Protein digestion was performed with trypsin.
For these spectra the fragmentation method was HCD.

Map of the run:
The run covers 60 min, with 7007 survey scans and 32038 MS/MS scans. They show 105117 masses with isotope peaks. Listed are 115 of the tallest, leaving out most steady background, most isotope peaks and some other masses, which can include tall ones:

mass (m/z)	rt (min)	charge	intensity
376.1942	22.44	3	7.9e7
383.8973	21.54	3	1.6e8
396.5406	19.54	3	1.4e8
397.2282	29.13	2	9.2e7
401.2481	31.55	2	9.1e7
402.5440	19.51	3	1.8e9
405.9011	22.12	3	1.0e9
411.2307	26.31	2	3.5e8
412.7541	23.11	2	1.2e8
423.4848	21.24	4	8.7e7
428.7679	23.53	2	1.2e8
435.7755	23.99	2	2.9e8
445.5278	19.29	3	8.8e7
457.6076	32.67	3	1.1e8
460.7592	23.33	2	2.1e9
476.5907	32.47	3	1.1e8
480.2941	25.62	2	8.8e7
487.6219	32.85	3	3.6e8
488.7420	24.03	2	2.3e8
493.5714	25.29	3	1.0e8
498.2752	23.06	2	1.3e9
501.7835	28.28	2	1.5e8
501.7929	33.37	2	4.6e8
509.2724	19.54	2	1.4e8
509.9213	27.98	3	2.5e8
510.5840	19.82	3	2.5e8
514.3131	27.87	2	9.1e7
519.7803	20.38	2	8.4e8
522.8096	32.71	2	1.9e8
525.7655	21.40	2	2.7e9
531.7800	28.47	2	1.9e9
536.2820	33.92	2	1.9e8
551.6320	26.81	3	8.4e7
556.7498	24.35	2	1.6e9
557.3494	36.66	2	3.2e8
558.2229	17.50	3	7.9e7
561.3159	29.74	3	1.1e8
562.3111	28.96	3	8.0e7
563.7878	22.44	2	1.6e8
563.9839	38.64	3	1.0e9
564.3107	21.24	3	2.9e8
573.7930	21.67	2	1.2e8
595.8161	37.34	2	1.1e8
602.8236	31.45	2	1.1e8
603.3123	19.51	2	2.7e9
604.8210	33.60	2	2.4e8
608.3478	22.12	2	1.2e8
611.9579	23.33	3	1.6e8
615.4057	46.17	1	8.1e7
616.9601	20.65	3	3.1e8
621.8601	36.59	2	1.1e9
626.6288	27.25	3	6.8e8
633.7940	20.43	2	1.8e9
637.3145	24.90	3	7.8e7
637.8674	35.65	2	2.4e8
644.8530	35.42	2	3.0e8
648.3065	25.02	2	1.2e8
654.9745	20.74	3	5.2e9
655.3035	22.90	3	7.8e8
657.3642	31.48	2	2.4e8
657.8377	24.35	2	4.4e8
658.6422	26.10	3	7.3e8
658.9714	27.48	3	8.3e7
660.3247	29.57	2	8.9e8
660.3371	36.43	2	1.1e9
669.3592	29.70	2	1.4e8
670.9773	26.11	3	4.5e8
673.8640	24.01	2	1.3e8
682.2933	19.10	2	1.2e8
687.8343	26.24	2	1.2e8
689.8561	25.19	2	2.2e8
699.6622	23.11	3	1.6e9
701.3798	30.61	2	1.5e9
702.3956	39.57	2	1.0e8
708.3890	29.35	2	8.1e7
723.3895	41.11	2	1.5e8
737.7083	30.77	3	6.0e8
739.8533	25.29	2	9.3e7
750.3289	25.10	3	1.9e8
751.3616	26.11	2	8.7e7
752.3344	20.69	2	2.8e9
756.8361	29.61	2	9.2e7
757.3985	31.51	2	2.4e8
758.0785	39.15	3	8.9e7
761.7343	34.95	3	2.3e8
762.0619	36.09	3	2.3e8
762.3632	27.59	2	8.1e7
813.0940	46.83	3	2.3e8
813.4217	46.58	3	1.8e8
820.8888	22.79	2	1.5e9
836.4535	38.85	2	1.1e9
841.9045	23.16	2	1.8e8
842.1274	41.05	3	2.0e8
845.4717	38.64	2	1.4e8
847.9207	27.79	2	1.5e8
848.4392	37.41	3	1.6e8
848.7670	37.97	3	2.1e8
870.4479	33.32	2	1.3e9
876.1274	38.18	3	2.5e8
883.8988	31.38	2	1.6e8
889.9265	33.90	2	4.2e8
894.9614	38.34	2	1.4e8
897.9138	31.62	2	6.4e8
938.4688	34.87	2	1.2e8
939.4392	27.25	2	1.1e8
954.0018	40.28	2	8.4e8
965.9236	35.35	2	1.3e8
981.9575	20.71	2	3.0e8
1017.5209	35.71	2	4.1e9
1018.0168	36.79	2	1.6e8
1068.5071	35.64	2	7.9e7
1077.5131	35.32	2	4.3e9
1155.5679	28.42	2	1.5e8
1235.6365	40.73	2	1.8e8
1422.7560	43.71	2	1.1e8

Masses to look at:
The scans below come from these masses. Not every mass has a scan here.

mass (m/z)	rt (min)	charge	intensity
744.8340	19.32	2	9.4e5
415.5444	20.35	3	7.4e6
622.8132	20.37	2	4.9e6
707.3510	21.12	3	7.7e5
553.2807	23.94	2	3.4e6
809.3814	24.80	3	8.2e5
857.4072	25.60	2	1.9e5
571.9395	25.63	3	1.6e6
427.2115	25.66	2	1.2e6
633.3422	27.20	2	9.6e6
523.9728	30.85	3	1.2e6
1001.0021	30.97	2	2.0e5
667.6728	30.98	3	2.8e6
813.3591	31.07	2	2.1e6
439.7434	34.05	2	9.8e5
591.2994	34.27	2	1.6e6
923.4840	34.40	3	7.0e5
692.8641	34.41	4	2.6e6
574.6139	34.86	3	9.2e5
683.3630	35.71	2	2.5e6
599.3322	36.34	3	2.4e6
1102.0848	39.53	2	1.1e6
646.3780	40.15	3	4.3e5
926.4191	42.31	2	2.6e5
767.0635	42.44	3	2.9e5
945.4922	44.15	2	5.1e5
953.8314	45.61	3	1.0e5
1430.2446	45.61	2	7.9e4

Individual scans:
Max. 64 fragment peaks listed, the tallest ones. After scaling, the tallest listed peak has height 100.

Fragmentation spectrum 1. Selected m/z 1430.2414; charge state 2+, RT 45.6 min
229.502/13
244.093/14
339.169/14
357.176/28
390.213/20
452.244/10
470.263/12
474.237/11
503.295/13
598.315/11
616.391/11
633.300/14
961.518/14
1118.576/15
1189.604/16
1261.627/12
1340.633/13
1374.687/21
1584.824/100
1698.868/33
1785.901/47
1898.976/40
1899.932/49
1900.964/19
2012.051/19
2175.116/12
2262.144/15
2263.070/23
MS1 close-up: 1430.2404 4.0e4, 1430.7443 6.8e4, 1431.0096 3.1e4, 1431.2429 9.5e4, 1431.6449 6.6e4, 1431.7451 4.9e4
Candidate sequences:
* ENILQSYILSNPINAAC[Carbamidomethyl]VNELLTNR	confident
Fragment ions:
244.093  b2
339.169  b3-18
357.176  b3
390.213  y3
452.244  b4-18
470.263  b4
503.295  y4
598.315  b5
961.518  b8
1118.576  y9
1189.604  y10
1374.687  y12
1584.824  y14
1698.868  y15
1785.901  y16
1898.976  y17
2012.051  y18
2175.116  y19
2262.144  y20

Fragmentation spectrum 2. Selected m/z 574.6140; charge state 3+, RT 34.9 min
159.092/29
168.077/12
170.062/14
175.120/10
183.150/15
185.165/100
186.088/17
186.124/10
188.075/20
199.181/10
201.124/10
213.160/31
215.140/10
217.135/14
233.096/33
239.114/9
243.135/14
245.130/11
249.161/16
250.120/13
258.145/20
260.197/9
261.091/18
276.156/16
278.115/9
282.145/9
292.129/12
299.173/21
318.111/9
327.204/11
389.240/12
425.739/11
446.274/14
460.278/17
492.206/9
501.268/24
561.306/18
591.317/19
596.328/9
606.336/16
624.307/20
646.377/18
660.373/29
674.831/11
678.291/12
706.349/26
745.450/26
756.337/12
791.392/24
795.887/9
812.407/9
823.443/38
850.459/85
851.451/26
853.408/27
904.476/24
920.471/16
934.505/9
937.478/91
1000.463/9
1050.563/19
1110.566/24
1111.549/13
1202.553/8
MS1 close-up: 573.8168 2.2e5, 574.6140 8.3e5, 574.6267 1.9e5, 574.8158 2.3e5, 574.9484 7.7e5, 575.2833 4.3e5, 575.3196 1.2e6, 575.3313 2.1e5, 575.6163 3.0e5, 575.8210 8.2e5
Candidate sequences:
* MELTHGSIFDMALEK	confident
Fragment ions:
233.096  a2
258.145  y2-18
261.091  b2
276.156  y2
318.111  int. DMA
389.240  y3
460.278  y4
591.317  y5
624.307  y11(2+)
674.831  y12(2+)
706.349  y6
756.337  b7
795.887  y14(2+)
853.408  y7
1110.566  y10

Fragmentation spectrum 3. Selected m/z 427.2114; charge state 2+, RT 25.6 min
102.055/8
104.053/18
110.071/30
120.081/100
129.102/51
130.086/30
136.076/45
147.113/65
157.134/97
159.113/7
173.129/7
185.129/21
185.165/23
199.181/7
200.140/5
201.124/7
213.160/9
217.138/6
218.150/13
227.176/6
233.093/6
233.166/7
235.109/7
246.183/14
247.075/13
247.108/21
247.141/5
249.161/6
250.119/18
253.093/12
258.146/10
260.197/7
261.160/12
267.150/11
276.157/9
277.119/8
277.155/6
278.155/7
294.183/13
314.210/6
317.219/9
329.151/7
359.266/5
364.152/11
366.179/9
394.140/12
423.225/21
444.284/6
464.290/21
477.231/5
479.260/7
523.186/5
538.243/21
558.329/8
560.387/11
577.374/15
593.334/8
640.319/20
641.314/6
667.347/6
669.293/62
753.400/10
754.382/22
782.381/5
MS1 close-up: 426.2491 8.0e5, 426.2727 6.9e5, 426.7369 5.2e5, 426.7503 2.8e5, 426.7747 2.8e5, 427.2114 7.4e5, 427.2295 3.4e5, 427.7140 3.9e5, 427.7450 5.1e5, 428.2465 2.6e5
Candidate sequences:
* ALMDFEK	confident
Fragment ions:
102.055  imm(E)
104.053  imm(M)
120.081  imm(F)
129.102  y1-18
130.086  y1-17
147.113  y1
157.134  a2
185.129  b2
247.075  int. MD
258.146  y2-18
276.157  y2
277.119  int. FE
423.225  y3
523.186  int. MDFE
669.293  y5
782.381  y6

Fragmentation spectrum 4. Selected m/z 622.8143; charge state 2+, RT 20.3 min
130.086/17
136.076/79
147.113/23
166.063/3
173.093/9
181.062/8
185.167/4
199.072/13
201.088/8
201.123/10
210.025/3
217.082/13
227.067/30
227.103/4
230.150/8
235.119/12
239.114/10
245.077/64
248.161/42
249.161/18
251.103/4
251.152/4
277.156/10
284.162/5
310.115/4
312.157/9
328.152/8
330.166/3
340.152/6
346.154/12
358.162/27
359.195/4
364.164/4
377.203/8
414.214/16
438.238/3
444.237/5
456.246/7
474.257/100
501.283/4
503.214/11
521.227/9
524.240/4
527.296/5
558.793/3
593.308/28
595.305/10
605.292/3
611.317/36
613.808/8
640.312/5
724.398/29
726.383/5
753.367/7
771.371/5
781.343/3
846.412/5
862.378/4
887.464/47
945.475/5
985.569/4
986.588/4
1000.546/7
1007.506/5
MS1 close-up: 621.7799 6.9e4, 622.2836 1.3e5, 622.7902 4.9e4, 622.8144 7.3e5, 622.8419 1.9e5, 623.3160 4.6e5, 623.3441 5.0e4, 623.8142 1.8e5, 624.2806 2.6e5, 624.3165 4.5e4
Candidate sequences:
* EDIYIHPETK	confident
Fragment ions:
130.086  y1-17
136.076  imm(Y)
147.113  y1
217.082  a2
227.067  b2-18
227.103  int. PE
230.150  y2-18
235.119  int. HP
245.077  b2
248.161  y2
249.161  int. IY-28
251.152  int. IH
277.156  int. IY
328.152  int. PET
330.166  a3
340.152  b3-18
346.154  int. HPE-18
358.162  b3
359.195  y3-18
364.164  int. HPE
377.203  y3
414.214  int. YIH
444.237  y7(2+)
456.246  y4-18
474.257  y4
503.214  b4-18
521.227  b4
527.296  int. IYIH
593.308  y5-18
611.317  y5
613.808  prec-18(2+)
724.398  y6
771.371  b6
887.464  y7
1000.546  y8

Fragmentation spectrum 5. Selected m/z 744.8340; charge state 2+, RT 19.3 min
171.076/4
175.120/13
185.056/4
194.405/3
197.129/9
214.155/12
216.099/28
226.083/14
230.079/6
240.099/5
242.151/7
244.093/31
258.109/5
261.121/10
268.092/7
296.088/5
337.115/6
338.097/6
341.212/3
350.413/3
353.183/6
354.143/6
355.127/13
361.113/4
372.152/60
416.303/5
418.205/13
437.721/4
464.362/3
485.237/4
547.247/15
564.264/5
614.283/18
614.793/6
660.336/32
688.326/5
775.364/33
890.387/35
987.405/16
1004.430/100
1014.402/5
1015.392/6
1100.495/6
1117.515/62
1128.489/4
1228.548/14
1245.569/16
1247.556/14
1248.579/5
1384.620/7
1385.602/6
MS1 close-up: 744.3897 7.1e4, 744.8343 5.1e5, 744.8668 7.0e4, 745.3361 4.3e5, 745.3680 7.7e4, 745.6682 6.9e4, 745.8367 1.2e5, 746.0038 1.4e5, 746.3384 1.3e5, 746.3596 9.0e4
Candidate sequences:
* NEQINDDLENER	confident
Fragment ions:
175.120  y1
214.155  int. QI-28
216.099  a2
226.083  b2-18
230.079  int. ND
240.099  int. EQ-18
242.151  int. QI
244.093  b2
258.109  int. EQ
354.143  b3-18
355.127  b3-17
372.152  b3
418.205  y3
485.237  b4
547.247  y4
614.283  y10-18(2+)
660.336  y5
775.364  y6
890.387  y7
987.405  y8-17
1004.430  y8
1100.495  y9-17
1117.515  y9
1228.548  y10-17
1245.569  y10

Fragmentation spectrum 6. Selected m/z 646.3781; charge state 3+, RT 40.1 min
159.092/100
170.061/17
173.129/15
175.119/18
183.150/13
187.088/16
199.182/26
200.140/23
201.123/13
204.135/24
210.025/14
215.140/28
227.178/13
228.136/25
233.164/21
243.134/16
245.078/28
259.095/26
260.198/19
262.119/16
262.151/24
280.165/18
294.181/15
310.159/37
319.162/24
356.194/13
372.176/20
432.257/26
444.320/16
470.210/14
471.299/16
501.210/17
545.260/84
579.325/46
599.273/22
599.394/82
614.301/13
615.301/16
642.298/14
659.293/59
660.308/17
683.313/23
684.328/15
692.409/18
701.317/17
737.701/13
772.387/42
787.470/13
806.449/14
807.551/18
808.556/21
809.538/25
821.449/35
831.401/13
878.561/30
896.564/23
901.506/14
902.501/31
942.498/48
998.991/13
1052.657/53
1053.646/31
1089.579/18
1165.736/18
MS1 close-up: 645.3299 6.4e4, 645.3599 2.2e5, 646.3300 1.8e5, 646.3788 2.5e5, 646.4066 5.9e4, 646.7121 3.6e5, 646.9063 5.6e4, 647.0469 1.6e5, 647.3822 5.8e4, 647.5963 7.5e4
Candidate sequences:
* KPLFIPISVGLINPEN[Deamidated]GK	confident
Fragment ions:
204.135  y2
319.162  y3
471.299  int. PLFI
545.260  y5
599.394  b5
659.293  y6
772.387  y7
809.538  b7
878.561  b8-18
896.564  b8
942.498  y9
1052.657  b10
1165.736  b11

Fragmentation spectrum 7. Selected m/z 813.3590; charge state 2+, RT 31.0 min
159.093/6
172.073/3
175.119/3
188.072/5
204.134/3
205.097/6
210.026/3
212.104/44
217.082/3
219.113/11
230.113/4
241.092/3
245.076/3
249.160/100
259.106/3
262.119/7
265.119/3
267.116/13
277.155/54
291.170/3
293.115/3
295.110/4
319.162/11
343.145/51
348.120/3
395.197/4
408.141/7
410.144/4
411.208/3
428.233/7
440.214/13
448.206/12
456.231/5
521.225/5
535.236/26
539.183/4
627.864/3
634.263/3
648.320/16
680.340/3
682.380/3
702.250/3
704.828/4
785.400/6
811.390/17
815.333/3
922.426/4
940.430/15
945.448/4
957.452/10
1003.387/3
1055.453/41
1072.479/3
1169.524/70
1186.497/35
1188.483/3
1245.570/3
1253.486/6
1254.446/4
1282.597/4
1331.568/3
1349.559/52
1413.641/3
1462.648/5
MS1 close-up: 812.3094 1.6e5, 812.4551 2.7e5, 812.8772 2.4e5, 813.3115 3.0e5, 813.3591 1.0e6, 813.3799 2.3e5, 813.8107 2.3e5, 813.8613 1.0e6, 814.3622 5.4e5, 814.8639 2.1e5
Candidate sequences:
* YLYMDEYLSEGDK	confident
Fragment ions:
217.082  int. SE
245.076  int. DE
249.160  a2
265.119  int. EY-28
267.116  int. YM-28
277.155  b2
293.115  int. EY
295.110  int. YM
319.162  y3
408.141  int. DEY
440.214  b3
448.206  y4
521.225  int. DEYL
535.236  y5
539.183  int. YMDE
648.320  y6
811.390  y7
815.333  b6
922.426  y8-18
940.430  y8
1055.453  y9
1186.497  y10
1349.559  y11
1462.648  y12

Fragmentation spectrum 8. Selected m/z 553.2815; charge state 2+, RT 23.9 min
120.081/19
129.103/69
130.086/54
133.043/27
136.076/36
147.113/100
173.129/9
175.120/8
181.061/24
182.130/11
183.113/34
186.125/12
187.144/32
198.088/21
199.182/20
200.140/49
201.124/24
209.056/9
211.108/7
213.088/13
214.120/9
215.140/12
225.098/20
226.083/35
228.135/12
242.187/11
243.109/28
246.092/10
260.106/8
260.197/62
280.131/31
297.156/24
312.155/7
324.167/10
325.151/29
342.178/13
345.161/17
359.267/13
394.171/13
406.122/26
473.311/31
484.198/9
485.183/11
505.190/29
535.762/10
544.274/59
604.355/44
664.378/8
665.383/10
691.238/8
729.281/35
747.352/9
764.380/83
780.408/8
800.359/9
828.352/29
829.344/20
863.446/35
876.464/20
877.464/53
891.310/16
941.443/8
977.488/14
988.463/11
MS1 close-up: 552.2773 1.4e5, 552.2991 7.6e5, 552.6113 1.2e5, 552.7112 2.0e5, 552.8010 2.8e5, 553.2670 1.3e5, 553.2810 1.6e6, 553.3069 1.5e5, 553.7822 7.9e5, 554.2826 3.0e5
Candidate sequences:
* QNVC[Carbamidomethyl]MNVLK	confident
Fragment ions:
129.103  y1-18
130.086  y1-17
133.043  imm(C(cam))
147.113  y1
186.125  int. NV-28
214.120  int. NV
225.098  b2-18
226.083  b2-17
242.187  y2-18
243.109  b2
246.092  int. MN
260.106  int. VC[Carbamidomethyl]
260.197  y2
324.167  b3-18
325.151  b3-17
342.178  b3
345.161  int. MNV
359.267  y3
406.122  int. C[Carbamidomethyl]MN
473.311  y4
484.198  b4-18
485.183  b4-17
505.190  int. NVC[Carbamidomethyl]M
544.274  prec-18(2+)
604.355  y5
729.281  b6-18
747.352  y6-17
764.380  y6
828.352  b7-18
829.344  b7-17
863.446  y7
941.443  b8-18
977.488  y8

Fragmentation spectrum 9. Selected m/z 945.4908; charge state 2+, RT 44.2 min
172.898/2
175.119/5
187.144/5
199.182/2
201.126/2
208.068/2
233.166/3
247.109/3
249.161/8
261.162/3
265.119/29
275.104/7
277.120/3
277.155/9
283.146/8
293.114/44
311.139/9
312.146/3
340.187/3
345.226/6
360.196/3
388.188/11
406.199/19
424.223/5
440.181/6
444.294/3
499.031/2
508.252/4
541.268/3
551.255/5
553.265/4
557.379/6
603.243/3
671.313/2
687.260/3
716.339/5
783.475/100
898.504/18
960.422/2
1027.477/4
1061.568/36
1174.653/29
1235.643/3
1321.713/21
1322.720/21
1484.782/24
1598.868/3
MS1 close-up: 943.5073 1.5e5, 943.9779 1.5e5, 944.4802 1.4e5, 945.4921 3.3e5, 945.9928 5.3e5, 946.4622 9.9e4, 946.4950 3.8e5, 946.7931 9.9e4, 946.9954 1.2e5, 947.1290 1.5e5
Candidate sequences:
* EYIYFLYDPELVGIR	confident
Fragment ions:
175.119  y1
233.166  int. FL-28
249.161  int. YI-28
261.162  int. FL
265.119  a2
275.104  b2-18
277.155  int. YI
283.146  int. YF-28
293.114  b2
311.139  int. YF
340.187  int. PEL
345.226  y3
388.188  b3-18
406.199  b3
424.223  int. IYF
444.294  y4
551.255  b4-18
557.379  y5
716.339  b5
783.475  y7
898.504  y8
1061.568  y9
1174.653  y10
1321.713  y11
1322.720  y11+i
1484.782  y12

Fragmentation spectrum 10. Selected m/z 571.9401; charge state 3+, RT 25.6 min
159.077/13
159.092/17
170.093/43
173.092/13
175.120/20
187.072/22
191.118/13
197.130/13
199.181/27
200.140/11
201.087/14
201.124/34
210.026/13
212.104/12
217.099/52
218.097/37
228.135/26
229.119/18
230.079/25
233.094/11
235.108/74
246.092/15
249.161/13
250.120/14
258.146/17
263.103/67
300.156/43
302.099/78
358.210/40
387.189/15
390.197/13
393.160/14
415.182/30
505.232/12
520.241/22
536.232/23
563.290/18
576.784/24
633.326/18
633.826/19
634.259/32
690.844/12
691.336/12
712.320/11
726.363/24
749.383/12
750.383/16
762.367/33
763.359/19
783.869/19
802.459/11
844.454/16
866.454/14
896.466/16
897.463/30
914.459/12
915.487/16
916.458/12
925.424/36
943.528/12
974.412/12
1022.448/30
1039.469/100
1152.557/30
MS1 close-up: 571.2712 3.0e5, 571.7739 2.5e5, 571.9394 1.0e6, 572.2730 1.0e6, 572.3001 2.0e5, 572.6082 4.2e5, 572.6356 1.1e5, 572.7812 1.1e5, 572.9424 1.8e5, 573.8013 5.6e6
Candidate sequences:
* FDADLINYKEDNEK	confident
Fragment ions:
235.108  a2
258.146  y2-18
263.103  b2
300.156  int. ADL
302.099  int. DAD
390.197  y3
415.182  int. DADL
505.232  y4
520.241  y8(2+)
576.784  y9(2+)
633.326  y10(2+)
633.826  y10(2+)+i
634.259  y5
690.844  y11(2+)
726.363  y12(2+)
762.367  y6
783.869  y13(2+)
925.424  y7
1022.448  y8-17
1039.469  y8
1152.557  y9

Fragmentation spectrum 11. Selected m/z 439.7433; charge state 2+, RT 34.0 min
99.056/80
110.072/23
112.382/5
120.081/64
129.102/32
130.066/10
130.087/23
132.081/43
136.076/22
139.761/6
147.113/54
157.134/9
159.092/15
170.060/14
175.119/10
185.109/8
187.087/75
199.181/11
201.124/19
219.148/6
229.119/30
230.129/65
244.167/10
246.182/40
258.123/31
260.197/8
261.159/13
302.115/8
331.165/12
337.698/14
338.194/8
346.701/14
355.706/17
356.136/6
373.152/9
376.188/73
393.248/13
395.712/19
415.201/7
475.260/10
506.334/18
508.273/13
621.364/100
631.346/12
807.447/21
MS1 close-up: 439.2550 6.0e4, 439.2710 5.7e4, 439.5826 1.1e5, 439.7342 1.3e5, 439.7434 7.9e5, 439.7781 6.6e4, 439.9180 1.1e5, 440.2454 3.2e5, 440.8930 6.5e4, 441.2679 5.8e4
Candidate sequences:
* AWDLFVK	confident
Fragment ions:
120.081  imm(F)
129.102  y1-18
130.087  y1-17
147.113  y1
159.092  imm(W)
201.124  int. DL-28
229.119  int. DL
230.129  a2
246.182  y2
258.123  b2
261.159  int. LF
302.115  int. WD
373.152  b3
376.188  int. DLF
393.248  y3
395.712  y6-17(2+)
415.201  int. WDL
475.260  int. DLFV
506.334  y4
621.364  y5
807.447  y6

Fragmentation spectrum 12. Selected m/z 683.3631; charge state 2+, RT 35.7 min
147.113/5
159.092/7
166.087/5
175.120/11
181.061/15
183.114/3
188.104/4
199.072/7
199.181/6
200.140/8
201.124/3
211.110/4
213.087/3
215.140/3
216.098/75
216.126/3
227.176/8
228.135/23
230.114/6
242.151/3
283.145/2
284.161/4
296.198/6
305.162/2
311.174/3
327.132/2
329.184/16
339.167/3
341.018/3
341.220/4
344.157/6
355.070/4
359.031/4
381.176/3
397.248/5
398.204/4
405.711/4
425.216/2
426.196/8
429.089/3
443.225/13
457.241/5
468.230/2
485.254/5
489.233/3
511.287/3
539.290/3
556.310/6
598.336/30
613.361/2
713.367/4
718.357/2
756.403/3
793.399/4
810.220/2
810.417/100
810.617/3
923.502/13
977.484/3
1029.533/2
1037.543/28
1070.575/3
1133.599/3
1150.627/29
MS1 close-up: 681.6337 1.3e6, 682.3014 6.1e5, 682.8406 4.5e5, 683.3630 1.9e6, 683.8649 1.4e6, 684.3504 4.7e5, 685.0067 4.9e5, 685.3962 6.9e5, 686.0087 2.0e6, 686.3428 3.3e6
Candidate sequences:
* SQLNIPDIYFR	confident
Fragment ions:
175.120  y1
188.104  a2
199.072  b2-17
200.140  int. LN-28
213.087  int. PD
216.098  b2
228.135  int. LN
242.151  int. QL
305.162  y2-17
311.174  b3-18
329.184  b3
341.220  int. LNI
405.711  y6(2+)
425.216  b4-18
426.196  b4-17
443.225  b4
468.230  y3-17
485.254  y3
489.233  int. PDIY
556.310  b5
598.336  y4
713.367  y5
810.417  y6
923.502  y7
1037.543  y8
1133.599  y9-17
1150.627  y9

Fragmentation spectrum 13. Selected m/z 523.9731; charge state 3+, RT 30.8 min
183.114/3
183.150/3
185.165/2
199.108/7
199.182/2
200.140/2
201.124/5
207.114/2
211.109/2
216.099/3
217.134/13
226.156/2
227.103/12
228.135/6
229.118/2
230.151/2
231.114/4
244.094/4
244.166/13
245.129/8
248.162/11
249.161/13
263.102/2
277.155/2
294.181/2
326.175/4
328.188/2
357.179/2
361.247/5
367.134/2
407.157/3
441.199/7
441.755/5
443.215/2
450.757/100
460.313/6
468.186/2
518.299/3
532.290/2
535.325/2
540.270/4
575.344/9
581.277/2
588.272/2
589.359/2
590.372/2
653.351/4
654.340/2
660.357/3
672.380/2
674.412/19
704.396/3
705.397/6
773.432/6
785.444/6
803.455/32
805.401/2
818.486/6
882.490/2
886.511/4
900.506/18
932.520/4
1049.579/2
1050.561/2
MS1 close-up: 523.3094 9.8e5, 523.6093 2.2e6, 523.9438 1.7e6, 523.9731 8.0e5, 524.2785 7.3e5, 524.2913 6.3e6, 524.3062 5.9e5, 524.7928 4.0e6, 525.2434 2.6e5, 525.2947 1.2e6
Candidate sequences:
* KVLDLESIHFIQK	probable
Fragment ions:
518.299  b9(2+)
535.325  y4
672.380  y5
785.444  b7
Likely co-fragmented peptide: FPEVDVLTK (2+, m/z 524.29): b2 245.129, y2 248.162, y3 361.247, y4 460.313, y5 575.344, y6 674.412, y7 803.455, y8 900.506

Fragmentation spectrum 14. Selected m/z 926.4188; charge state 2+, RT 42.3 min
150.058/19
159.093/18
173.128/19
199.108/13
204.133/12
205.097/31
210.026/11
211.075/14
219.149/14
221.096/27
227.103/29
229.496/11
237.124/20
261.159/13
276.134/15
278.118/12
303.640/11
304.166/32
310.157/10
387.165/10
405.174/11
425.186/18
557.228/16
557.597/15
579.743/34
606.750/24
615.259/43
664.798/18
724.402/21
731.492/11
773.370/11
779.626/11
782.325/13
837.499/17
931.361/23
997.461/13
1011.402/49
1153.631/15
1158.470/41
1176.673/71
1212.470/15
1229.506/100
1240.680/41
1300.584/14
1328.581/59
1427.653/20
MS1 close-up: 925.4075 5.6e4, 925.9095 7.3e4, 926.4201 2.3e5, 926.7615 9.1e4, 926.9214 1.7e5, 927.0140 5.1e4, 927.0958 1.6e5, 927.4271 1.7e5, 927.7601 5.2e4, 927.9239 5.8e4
Candidate sequences:
* DVLDHSDDNFAVVFGAM	confident
Fragment ions:
150.058  y1
205.097  int. FG
221.096  y2
276.134  int. FGA
278.118  y3
304.166  int. VFG
425.186  y4
579.743  b10(2+)
606.750  b11-17(2+)
615.259  b11(2+)
664.798  b12(2+)
782.325  b7
1011.402  b9
1158.470  b10
1212.470  b11-17
1229.506  b11
1300.584  a12
1328.581  b12
1427.653  b13

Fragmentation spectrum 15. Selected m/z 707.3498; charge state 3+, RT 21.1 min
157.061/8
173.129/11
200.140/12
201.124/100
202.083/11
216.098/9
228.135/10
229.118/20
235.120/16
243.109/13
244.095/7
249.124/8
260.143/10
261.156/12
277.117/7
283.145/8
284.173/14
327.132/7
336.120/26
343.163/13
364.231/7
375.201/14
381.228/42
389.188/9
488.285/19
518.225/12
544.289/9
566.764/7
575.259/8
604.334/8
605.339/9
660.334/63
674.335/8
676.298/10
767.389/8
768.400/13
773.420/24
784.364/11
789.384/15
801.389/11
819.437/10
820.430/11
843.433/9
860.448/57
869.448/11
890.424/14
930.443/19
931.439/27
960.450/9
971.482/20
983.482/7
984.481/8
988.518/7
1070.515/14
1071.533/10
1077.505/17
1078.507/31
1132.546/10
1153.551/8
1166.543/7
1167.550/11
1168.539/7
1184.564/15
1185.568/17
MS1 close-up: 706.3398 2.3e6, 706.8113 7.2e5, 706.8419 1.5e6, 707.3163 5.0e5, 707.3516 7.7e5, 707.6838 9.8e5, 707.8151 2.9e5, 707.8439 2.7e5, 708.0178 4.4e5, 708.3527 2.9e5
Candidate sequences:
* MKEEGTLTNQQSLGDINNK	confident
Fragment ions:
260.143  b2
261.156  y2
343.163  int. DIN
375.201  y3
389.188  b3
488.285  y4
518.225  b4
566.764  b10(2+)
575.259  b5
660.334  y6
676.298  b6
773.420  y7
789.384  b7
843.433  y8-17
860.448  y8
890.424  b8
930.443  b17(2+)
971.482  y9-17
988.518  y9
1132.546  b10
Likely co-fragmented peptide: DGYFEQEYPHK (2+, m/z 706.81): y2 284.173, b3 336.120, y3 381.228, y4 544.289, y6 801.389, y8 1077.505

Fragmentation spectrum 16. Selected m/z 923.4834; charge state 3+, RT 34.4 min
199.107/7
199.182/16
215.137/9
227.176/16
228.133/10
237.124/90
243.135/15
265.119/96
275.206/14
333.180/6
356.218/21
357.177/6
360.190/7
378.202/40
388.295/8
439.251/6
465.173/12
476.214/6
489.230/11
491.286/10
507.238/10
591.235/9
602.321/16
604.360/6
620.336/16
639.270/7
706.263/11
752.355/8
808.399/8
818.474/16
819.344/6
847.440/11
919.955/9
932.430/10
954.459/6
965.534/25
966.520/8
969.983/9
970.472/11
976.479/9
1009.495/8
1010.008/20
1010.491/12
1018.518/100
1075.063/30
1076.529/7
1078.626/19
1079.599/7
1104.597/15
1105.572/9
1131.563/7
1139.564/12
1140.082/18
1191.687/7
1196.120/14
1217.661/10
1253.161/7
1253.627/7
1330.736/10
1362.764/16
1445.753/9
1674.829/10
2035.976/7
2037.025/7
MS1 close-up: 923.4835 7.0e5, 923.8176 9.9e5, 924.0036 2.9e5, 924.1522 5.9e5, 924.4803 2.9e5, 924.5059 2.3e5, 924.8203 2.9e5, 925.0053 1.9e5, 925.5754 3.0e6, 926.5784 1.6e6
Candidate sequences:
* TYILELPTYNDDIIKENETDLKK	confident
Fragment ions:
199.107  int. PT
199.182  int. IL-28
215.137  int. LE-28
227.176  int. IL
237.124  a2
243.135  int. LE
265.119  b2
275.206  y2
356.218  int. ILE
360.190  b3-18
378.202  b3
388.295  y3
476.214  int. PTYN
491.286  b4
591.235  int. PTYND
602.321  b5-18
604.360  y5
620.336  b5
706.263  int. PTYNDD
847.440  y7
969.983  y16(2+)
976.479  y8
1009.495  b17-18(2+)
1010.008  b17-17(2+)
1018.518  b17(2+)
1075.063  y18(2+)
1104.597  y9
1139.564  y19(2+)
1196.120  y20(2+)
1217.661  y10
1330.736  y11
1674.829  y14

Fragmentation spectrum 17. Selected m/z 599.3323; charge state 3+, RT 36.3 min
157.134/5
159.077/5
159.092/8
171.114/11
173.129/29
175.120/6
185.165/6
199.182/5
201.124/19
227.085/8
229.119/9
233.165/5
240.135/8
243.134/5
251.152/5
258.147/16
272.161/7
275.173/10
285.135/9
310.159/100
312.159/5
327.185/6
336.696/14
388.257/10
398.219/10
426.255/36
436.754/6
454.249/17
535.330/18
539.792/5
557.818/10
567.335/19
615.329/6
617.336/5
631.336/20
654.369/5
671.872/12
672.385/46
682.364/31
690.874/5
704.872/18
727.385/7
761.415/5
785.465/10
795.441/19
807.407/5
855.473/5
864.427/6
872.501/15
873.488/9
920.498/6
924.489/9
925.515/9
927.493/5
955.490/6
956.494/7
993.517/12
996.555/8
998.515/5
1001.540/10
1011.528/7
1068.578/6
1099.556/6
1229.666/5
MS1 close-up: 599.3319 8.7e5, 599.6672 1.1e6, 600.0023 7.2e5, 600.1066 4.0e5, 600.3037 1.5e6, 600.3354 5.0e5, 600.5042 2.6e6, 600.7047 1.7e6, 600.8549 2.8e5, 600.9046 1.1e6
Candidate sequences: not identified

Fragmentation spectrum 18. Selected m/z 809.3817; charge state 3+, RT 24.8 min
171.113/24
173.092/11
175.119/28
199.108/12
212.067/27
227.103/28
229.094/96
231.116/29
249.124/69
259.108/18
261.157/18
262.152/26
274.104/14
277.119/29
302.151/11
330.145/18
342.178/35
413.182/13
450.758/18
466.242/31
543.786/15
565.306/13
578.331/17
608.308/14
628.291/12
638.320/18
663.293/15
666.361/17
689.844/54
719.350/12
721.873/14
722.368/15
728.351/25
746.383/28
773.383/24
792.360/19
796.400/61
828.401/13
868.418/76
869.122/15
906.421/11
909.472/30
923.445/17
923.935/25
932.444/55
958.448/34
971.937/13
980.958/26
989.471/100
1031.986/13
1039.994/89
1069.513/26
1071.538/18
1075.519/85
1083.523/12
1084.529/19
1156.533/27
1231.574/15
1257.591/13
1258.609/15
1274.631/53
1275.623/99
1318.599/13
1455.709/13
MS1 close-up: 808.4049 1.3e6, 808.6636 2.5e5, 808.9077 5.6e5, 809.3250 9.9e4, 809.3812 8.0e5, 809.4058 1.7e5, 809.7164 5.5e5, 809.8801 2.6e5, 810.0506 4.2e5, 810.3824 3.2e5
Candidate sequences:
* EFATNQDELYEADRQEALQR	confident
Fragment ions:
173.092  int. AT
175.119  y1
249.124  a2
259.108  b2-18
277.119  b2
330.145  b3-18
450.758  y7(2+)
543.786  y9(2+)
608.308  y10(2+)
689.844  y11(2+)
746.383  y12(2+)
868.418  y14(2+)
923.445  y15-18(2+)
923.935  y15-17(2+)
932.444  y15(2+)
980.958  y16-17(2+)
989.471  y16(2+)
1039.994  y17(2+)
1075.519  y18(2+)

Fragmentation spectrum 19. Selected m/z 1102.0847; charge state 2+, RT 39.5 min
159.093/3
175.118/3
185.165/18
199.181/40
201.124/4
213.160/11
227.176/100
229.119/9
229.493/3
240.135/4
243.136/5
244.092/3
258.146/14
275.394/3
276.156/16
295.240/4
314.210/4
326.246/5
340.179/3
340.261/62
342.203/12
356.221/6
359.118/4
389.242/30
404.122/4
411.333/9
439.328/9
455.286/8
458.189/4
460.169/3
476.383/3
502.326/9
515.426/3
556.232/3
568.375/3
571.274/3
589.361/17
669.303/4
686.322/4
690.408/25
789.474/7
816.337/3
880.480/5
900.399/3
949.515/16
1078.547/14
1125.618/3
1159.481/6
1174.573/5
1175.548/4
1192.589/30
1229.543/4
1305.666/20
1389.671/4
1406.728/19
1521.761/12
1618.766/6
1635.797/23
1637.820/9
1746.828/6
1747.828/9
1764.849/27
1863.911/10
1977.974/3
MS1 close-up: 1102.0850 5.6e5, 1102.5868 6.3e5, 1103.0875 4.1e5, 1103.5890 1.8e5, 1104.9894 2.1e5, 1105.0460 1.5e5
Candidate sequences:
* ILLVENDTLNEC[Carbamidomethyl]VTSIIEK	confident
Fragment ions:
185.165  int. LV-28
199.181  a2
201.124  int. VT
213.160  int. LV
227.176  b2
229.119  int. VE
243.136  int. IE
244.092  int. EN
258.146  y2-18
276.156  y2
314.210  int. SII
326.246  int. LLV
340.261  b3
342.203  int. LVE
356.221  int. IIE
359.118  int. END
389.242  y3
411.333  a4
439.328  b4
455.286  int. LLVE
458.189  int. VEND
460.169  int. ENDT
502.326  y4
568.375  b5
589.361  y5
690.408  y6
789.474  y7
880.480  b8-18
949.515  y8
1078.547  y9
1125.618  b10
1174.573  y10-18
1175.548  y10-17
1192.589  y10
1305.666  y11
1406.728  y12
1521.761  y13
1618.766  y14-17
1635.797  y14
1746.828  y15-18
1747.828  y15-17
1764.849  y15
1863.911  y16

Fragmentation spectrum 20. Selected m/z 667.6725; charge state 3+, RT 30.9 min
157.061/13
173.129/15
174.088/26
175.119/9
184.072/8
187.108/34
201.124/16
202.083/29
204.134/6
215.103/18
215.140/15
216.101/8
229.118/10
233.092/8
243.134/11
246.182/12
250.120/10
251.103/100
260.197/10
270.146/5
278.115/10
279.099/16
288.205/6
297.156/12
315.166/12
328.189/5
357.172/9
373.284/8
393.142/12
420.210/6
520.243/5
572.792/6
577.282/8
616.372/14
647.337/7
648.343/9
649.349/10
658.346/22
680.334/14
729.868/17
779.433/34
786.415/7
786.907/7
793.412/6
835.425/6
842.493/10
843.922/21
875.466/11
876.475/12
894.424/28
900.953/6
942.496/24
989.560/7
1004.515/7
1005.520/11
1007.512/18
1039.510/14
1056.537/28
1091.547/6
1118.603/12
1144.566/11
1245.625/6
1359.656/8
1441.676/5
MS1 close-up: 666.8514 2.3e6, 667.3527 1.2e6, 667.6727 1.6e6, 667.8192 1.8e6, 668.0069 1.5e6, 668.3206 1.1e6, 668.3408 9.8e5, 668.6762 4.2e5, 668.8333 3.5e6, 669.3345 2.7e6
Candidate sequences:
* NSIDIVNTHISMVSDEVK	confident
Fragment ions:
174.088  a2
184.072  b2-18
202.083  b2
246.182  y2
297.156  b3-18
315.166  b3
328.189  int. DIV
572.792  y10(2+)
577.282  y5
658.346  y6-18
680.334  y12(2+)
729.868  y13(2+)
786.415  y14(2+)
843.922  y15(2+)
894.424  y8
1007.512  y9
1144.566  y10
1245.625  y11
1359.656  y12

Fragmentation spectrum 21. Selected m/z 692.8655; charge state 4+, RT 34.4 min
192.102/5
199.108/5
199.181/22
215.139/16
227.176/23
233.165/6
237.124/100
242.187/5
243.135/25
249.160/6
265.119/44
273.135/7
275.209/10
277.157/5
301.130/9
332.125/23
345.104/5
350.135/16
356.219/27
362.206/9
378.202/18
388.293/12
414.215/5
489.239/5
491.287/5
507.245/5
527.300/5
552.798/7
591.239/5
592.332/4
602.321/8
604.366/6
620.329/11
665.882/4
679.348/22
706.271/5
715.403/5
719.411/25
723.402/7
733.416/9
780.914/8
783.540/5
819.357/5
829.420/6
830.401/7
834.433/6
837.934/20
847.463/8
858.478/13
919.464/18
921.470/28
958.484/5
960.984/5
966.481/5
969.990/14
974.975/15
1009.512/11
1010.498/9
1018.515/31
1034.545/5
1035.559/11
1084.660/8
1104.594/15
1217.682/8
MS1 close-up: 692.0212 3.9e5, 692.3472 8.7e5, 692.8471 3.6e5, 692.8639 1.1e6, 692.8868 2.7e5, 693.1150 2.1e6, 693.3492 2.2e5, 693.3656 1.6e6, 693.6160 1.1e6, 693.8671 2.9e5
The same neutral mass as scan 16, in a different charge state and at about the same time. Recurring here: that scan's b5, b17(2+), y2, y3, y5, y9, y10 and y16(2+).
Candidate sequences:
* TYILELPTYNDDIIKENETDLKK	confident
Fragment ions:
199.108  int. PT
199.181  int. IL-28
215.139  int. LE-28
227.176  int. IL
237.124  a2
242.187  int. IK
243.135  int. LE
249.160  int. YI-28
265.119  b2
275.209  y2
277.157  int. YI
345.104  int. NDD
356.219  int. ILE
378.202  b3
388.293  y3
491.287  b4
552.798  y9(2+)
591.239  int. PTYND
592.332  a5
602.321  b5-18
604.366  y5
620.329  b5
665.882  y11(2+)
679.348  y17(3+)
706.271  int. PTYNDD
715.403  b6-18
723.402  y12(2+)
733.416  b6
780.914  y13(2+)
829.420  y14-17(2+)
837.934  y14(2+)
847.463  y7
919.464  y15(2+)
958.484  y8-18
960.984  y16-18(2+)
969.990  y16(2+)
1009.512  b17-18(2+)
1018.515  b17(2+)
1104.594  y9
1217.682  y10
Likely co-fragmented peptide: DSFISDPFINTK (2+, m/z 692.35): b3 350.135, y3 362.206, y6 719.411, y7 834.433, y8 921.470

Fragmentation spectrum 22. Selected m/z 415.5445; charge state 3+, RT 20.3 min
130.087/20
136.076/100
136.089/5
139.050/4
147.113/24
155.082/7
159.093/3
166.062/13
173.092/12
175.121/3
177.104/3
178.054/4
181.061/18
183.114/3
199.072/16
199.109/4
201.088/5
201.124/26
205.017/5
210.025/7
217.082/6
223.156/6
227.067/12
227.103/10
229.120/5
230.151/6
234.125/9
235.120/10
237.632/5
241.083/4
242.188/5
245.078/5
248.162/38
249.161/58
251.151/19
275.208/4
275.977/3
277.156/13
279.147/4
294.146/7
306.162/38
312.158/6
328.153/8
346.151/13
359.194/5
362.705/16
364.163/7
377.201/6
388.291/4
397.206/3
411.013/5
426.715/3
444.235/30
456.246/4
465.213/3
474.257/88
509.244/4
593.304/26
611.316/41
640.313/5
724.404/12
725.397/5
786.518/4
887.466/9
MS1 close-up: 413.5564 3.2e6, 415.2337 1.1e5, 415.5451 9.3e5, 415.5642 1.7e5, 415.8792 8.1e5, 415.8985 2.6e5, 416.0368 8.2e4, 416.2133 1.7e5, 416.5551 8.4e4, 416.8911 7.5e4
The same neutral mass as scan 4, in a different charge state and at about the same time. Shared peaks include that scan's y1, y2, y3, y4, y5, y6, y7 and y7(2+).
Candidate sequences:
* EDIYIHPETK	confident
Fragment ions:
130.087  y1-17
136.076  imm(Y)
147.113  y1
199.109  int. PE-28
217.082  a2
223.156  int. IH-28
227.067  b2-18
227.103  int. PE
229.120  y4-17(2+)
230.151  y2-18
235.120  int. HP
237.632  y4(2+)
245.078  b2
248.162  y2
249.161  int. IY-28
251.151  int. IH
277.156  int. IY
306.162  y5(2+)
328.153  int. PET
346.151  int. HPE-18
359.194  y3-18
362.705  y6(2+)
364.163  int. HPE
377.201  y3
444.235  y7(2+)
456.246  y4-18
465.213  int. HPET
474.257  y4
593.304  y5-18
611.316  y5
724.404  y6
887.466  y7

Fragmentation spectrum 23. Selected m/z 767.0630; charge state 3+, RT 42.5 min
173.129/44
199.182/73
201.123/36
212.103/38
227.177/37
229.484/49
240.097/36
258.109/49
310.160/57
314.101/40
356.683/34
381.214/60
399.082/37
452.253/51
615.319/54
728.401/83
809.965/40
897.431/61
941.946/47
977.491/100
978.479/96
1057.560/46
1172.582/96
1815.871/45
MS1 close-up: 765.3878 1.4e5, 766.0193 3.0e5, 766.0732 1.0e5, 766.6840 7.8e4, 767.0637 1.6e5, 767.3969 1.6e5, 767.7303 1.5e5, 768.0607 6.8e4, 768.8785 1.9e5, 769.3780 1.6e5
Candidate sequences:
* EQN[Deamidated]SLKDVLVDSELLYAYAK	probable
Fragment ions:
199.182  int. LL-28
201.123  y2-17
227.177  int. LL
240.097  b2-18
258.109  b2
381.214  y3
452.253  y4
615.319  y5
728.401  y6
897.431  b8-18
1057.560  y9
1172.582  y10

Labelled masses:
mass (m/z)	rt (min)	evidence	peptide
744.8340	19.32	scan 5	NEQINDDLENER
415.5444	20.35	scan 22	EDIYIHPETK
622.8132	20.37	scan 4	EDIYIHPETK
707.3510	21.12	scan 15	MKEEGTLTNQQSLGDINNK
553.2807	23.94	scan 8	QNVC[Carbamidomethyl]MNVLK
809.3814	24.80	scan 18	EFATNQDELYEADRQEALQR
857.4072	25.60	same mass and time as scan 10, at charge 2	FDADLINYKEDNEK
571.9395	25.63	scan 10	FDADLINYKEDNEK
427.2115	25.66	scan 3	ALMDFEK
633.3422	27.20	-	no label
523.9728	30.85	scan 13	KVLDLESIHFIQK
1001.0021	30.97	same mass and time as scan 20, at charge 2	NSIDIVNTHISMVSDEVK
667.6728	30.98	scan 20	NSIDIVNTHISMVSDEVK
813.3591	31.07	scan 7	YLYMDEYLSEGDK
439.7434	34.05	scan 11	AWDLFVK
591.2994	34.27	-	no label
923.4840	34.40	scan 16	TYILELPTYNDDIIKENETDLKK
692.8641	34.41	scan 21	TYILELPTYNDDIIKENETDLKK
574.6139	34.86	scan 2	MELTHGSIFDMALEK
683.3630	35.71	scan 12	SQLNIPDIYFR
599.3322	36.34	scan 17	no label
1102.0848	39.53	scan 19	ILLVENDTLNEC[Carbamidomethyl]VTSIIEK
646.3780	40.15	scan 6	KPLFIPISVGLINPEN[Deamidated]GK
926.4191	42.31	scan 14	DVLDHSDDNFAVVFGAM
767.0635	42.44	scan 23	EQN[Deamidated]SLKDVLVDSELLYAYAK
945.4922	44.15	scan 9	EYIYFLYDPELVGIR
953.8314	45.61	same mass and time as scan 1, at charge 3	ENILQSYILSNPINAAC[Carbamidomethyl]VNELLTNR
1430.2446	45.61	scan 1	ENILQSYILSNPINAAC[Carbamidomethyl]VNELLTNR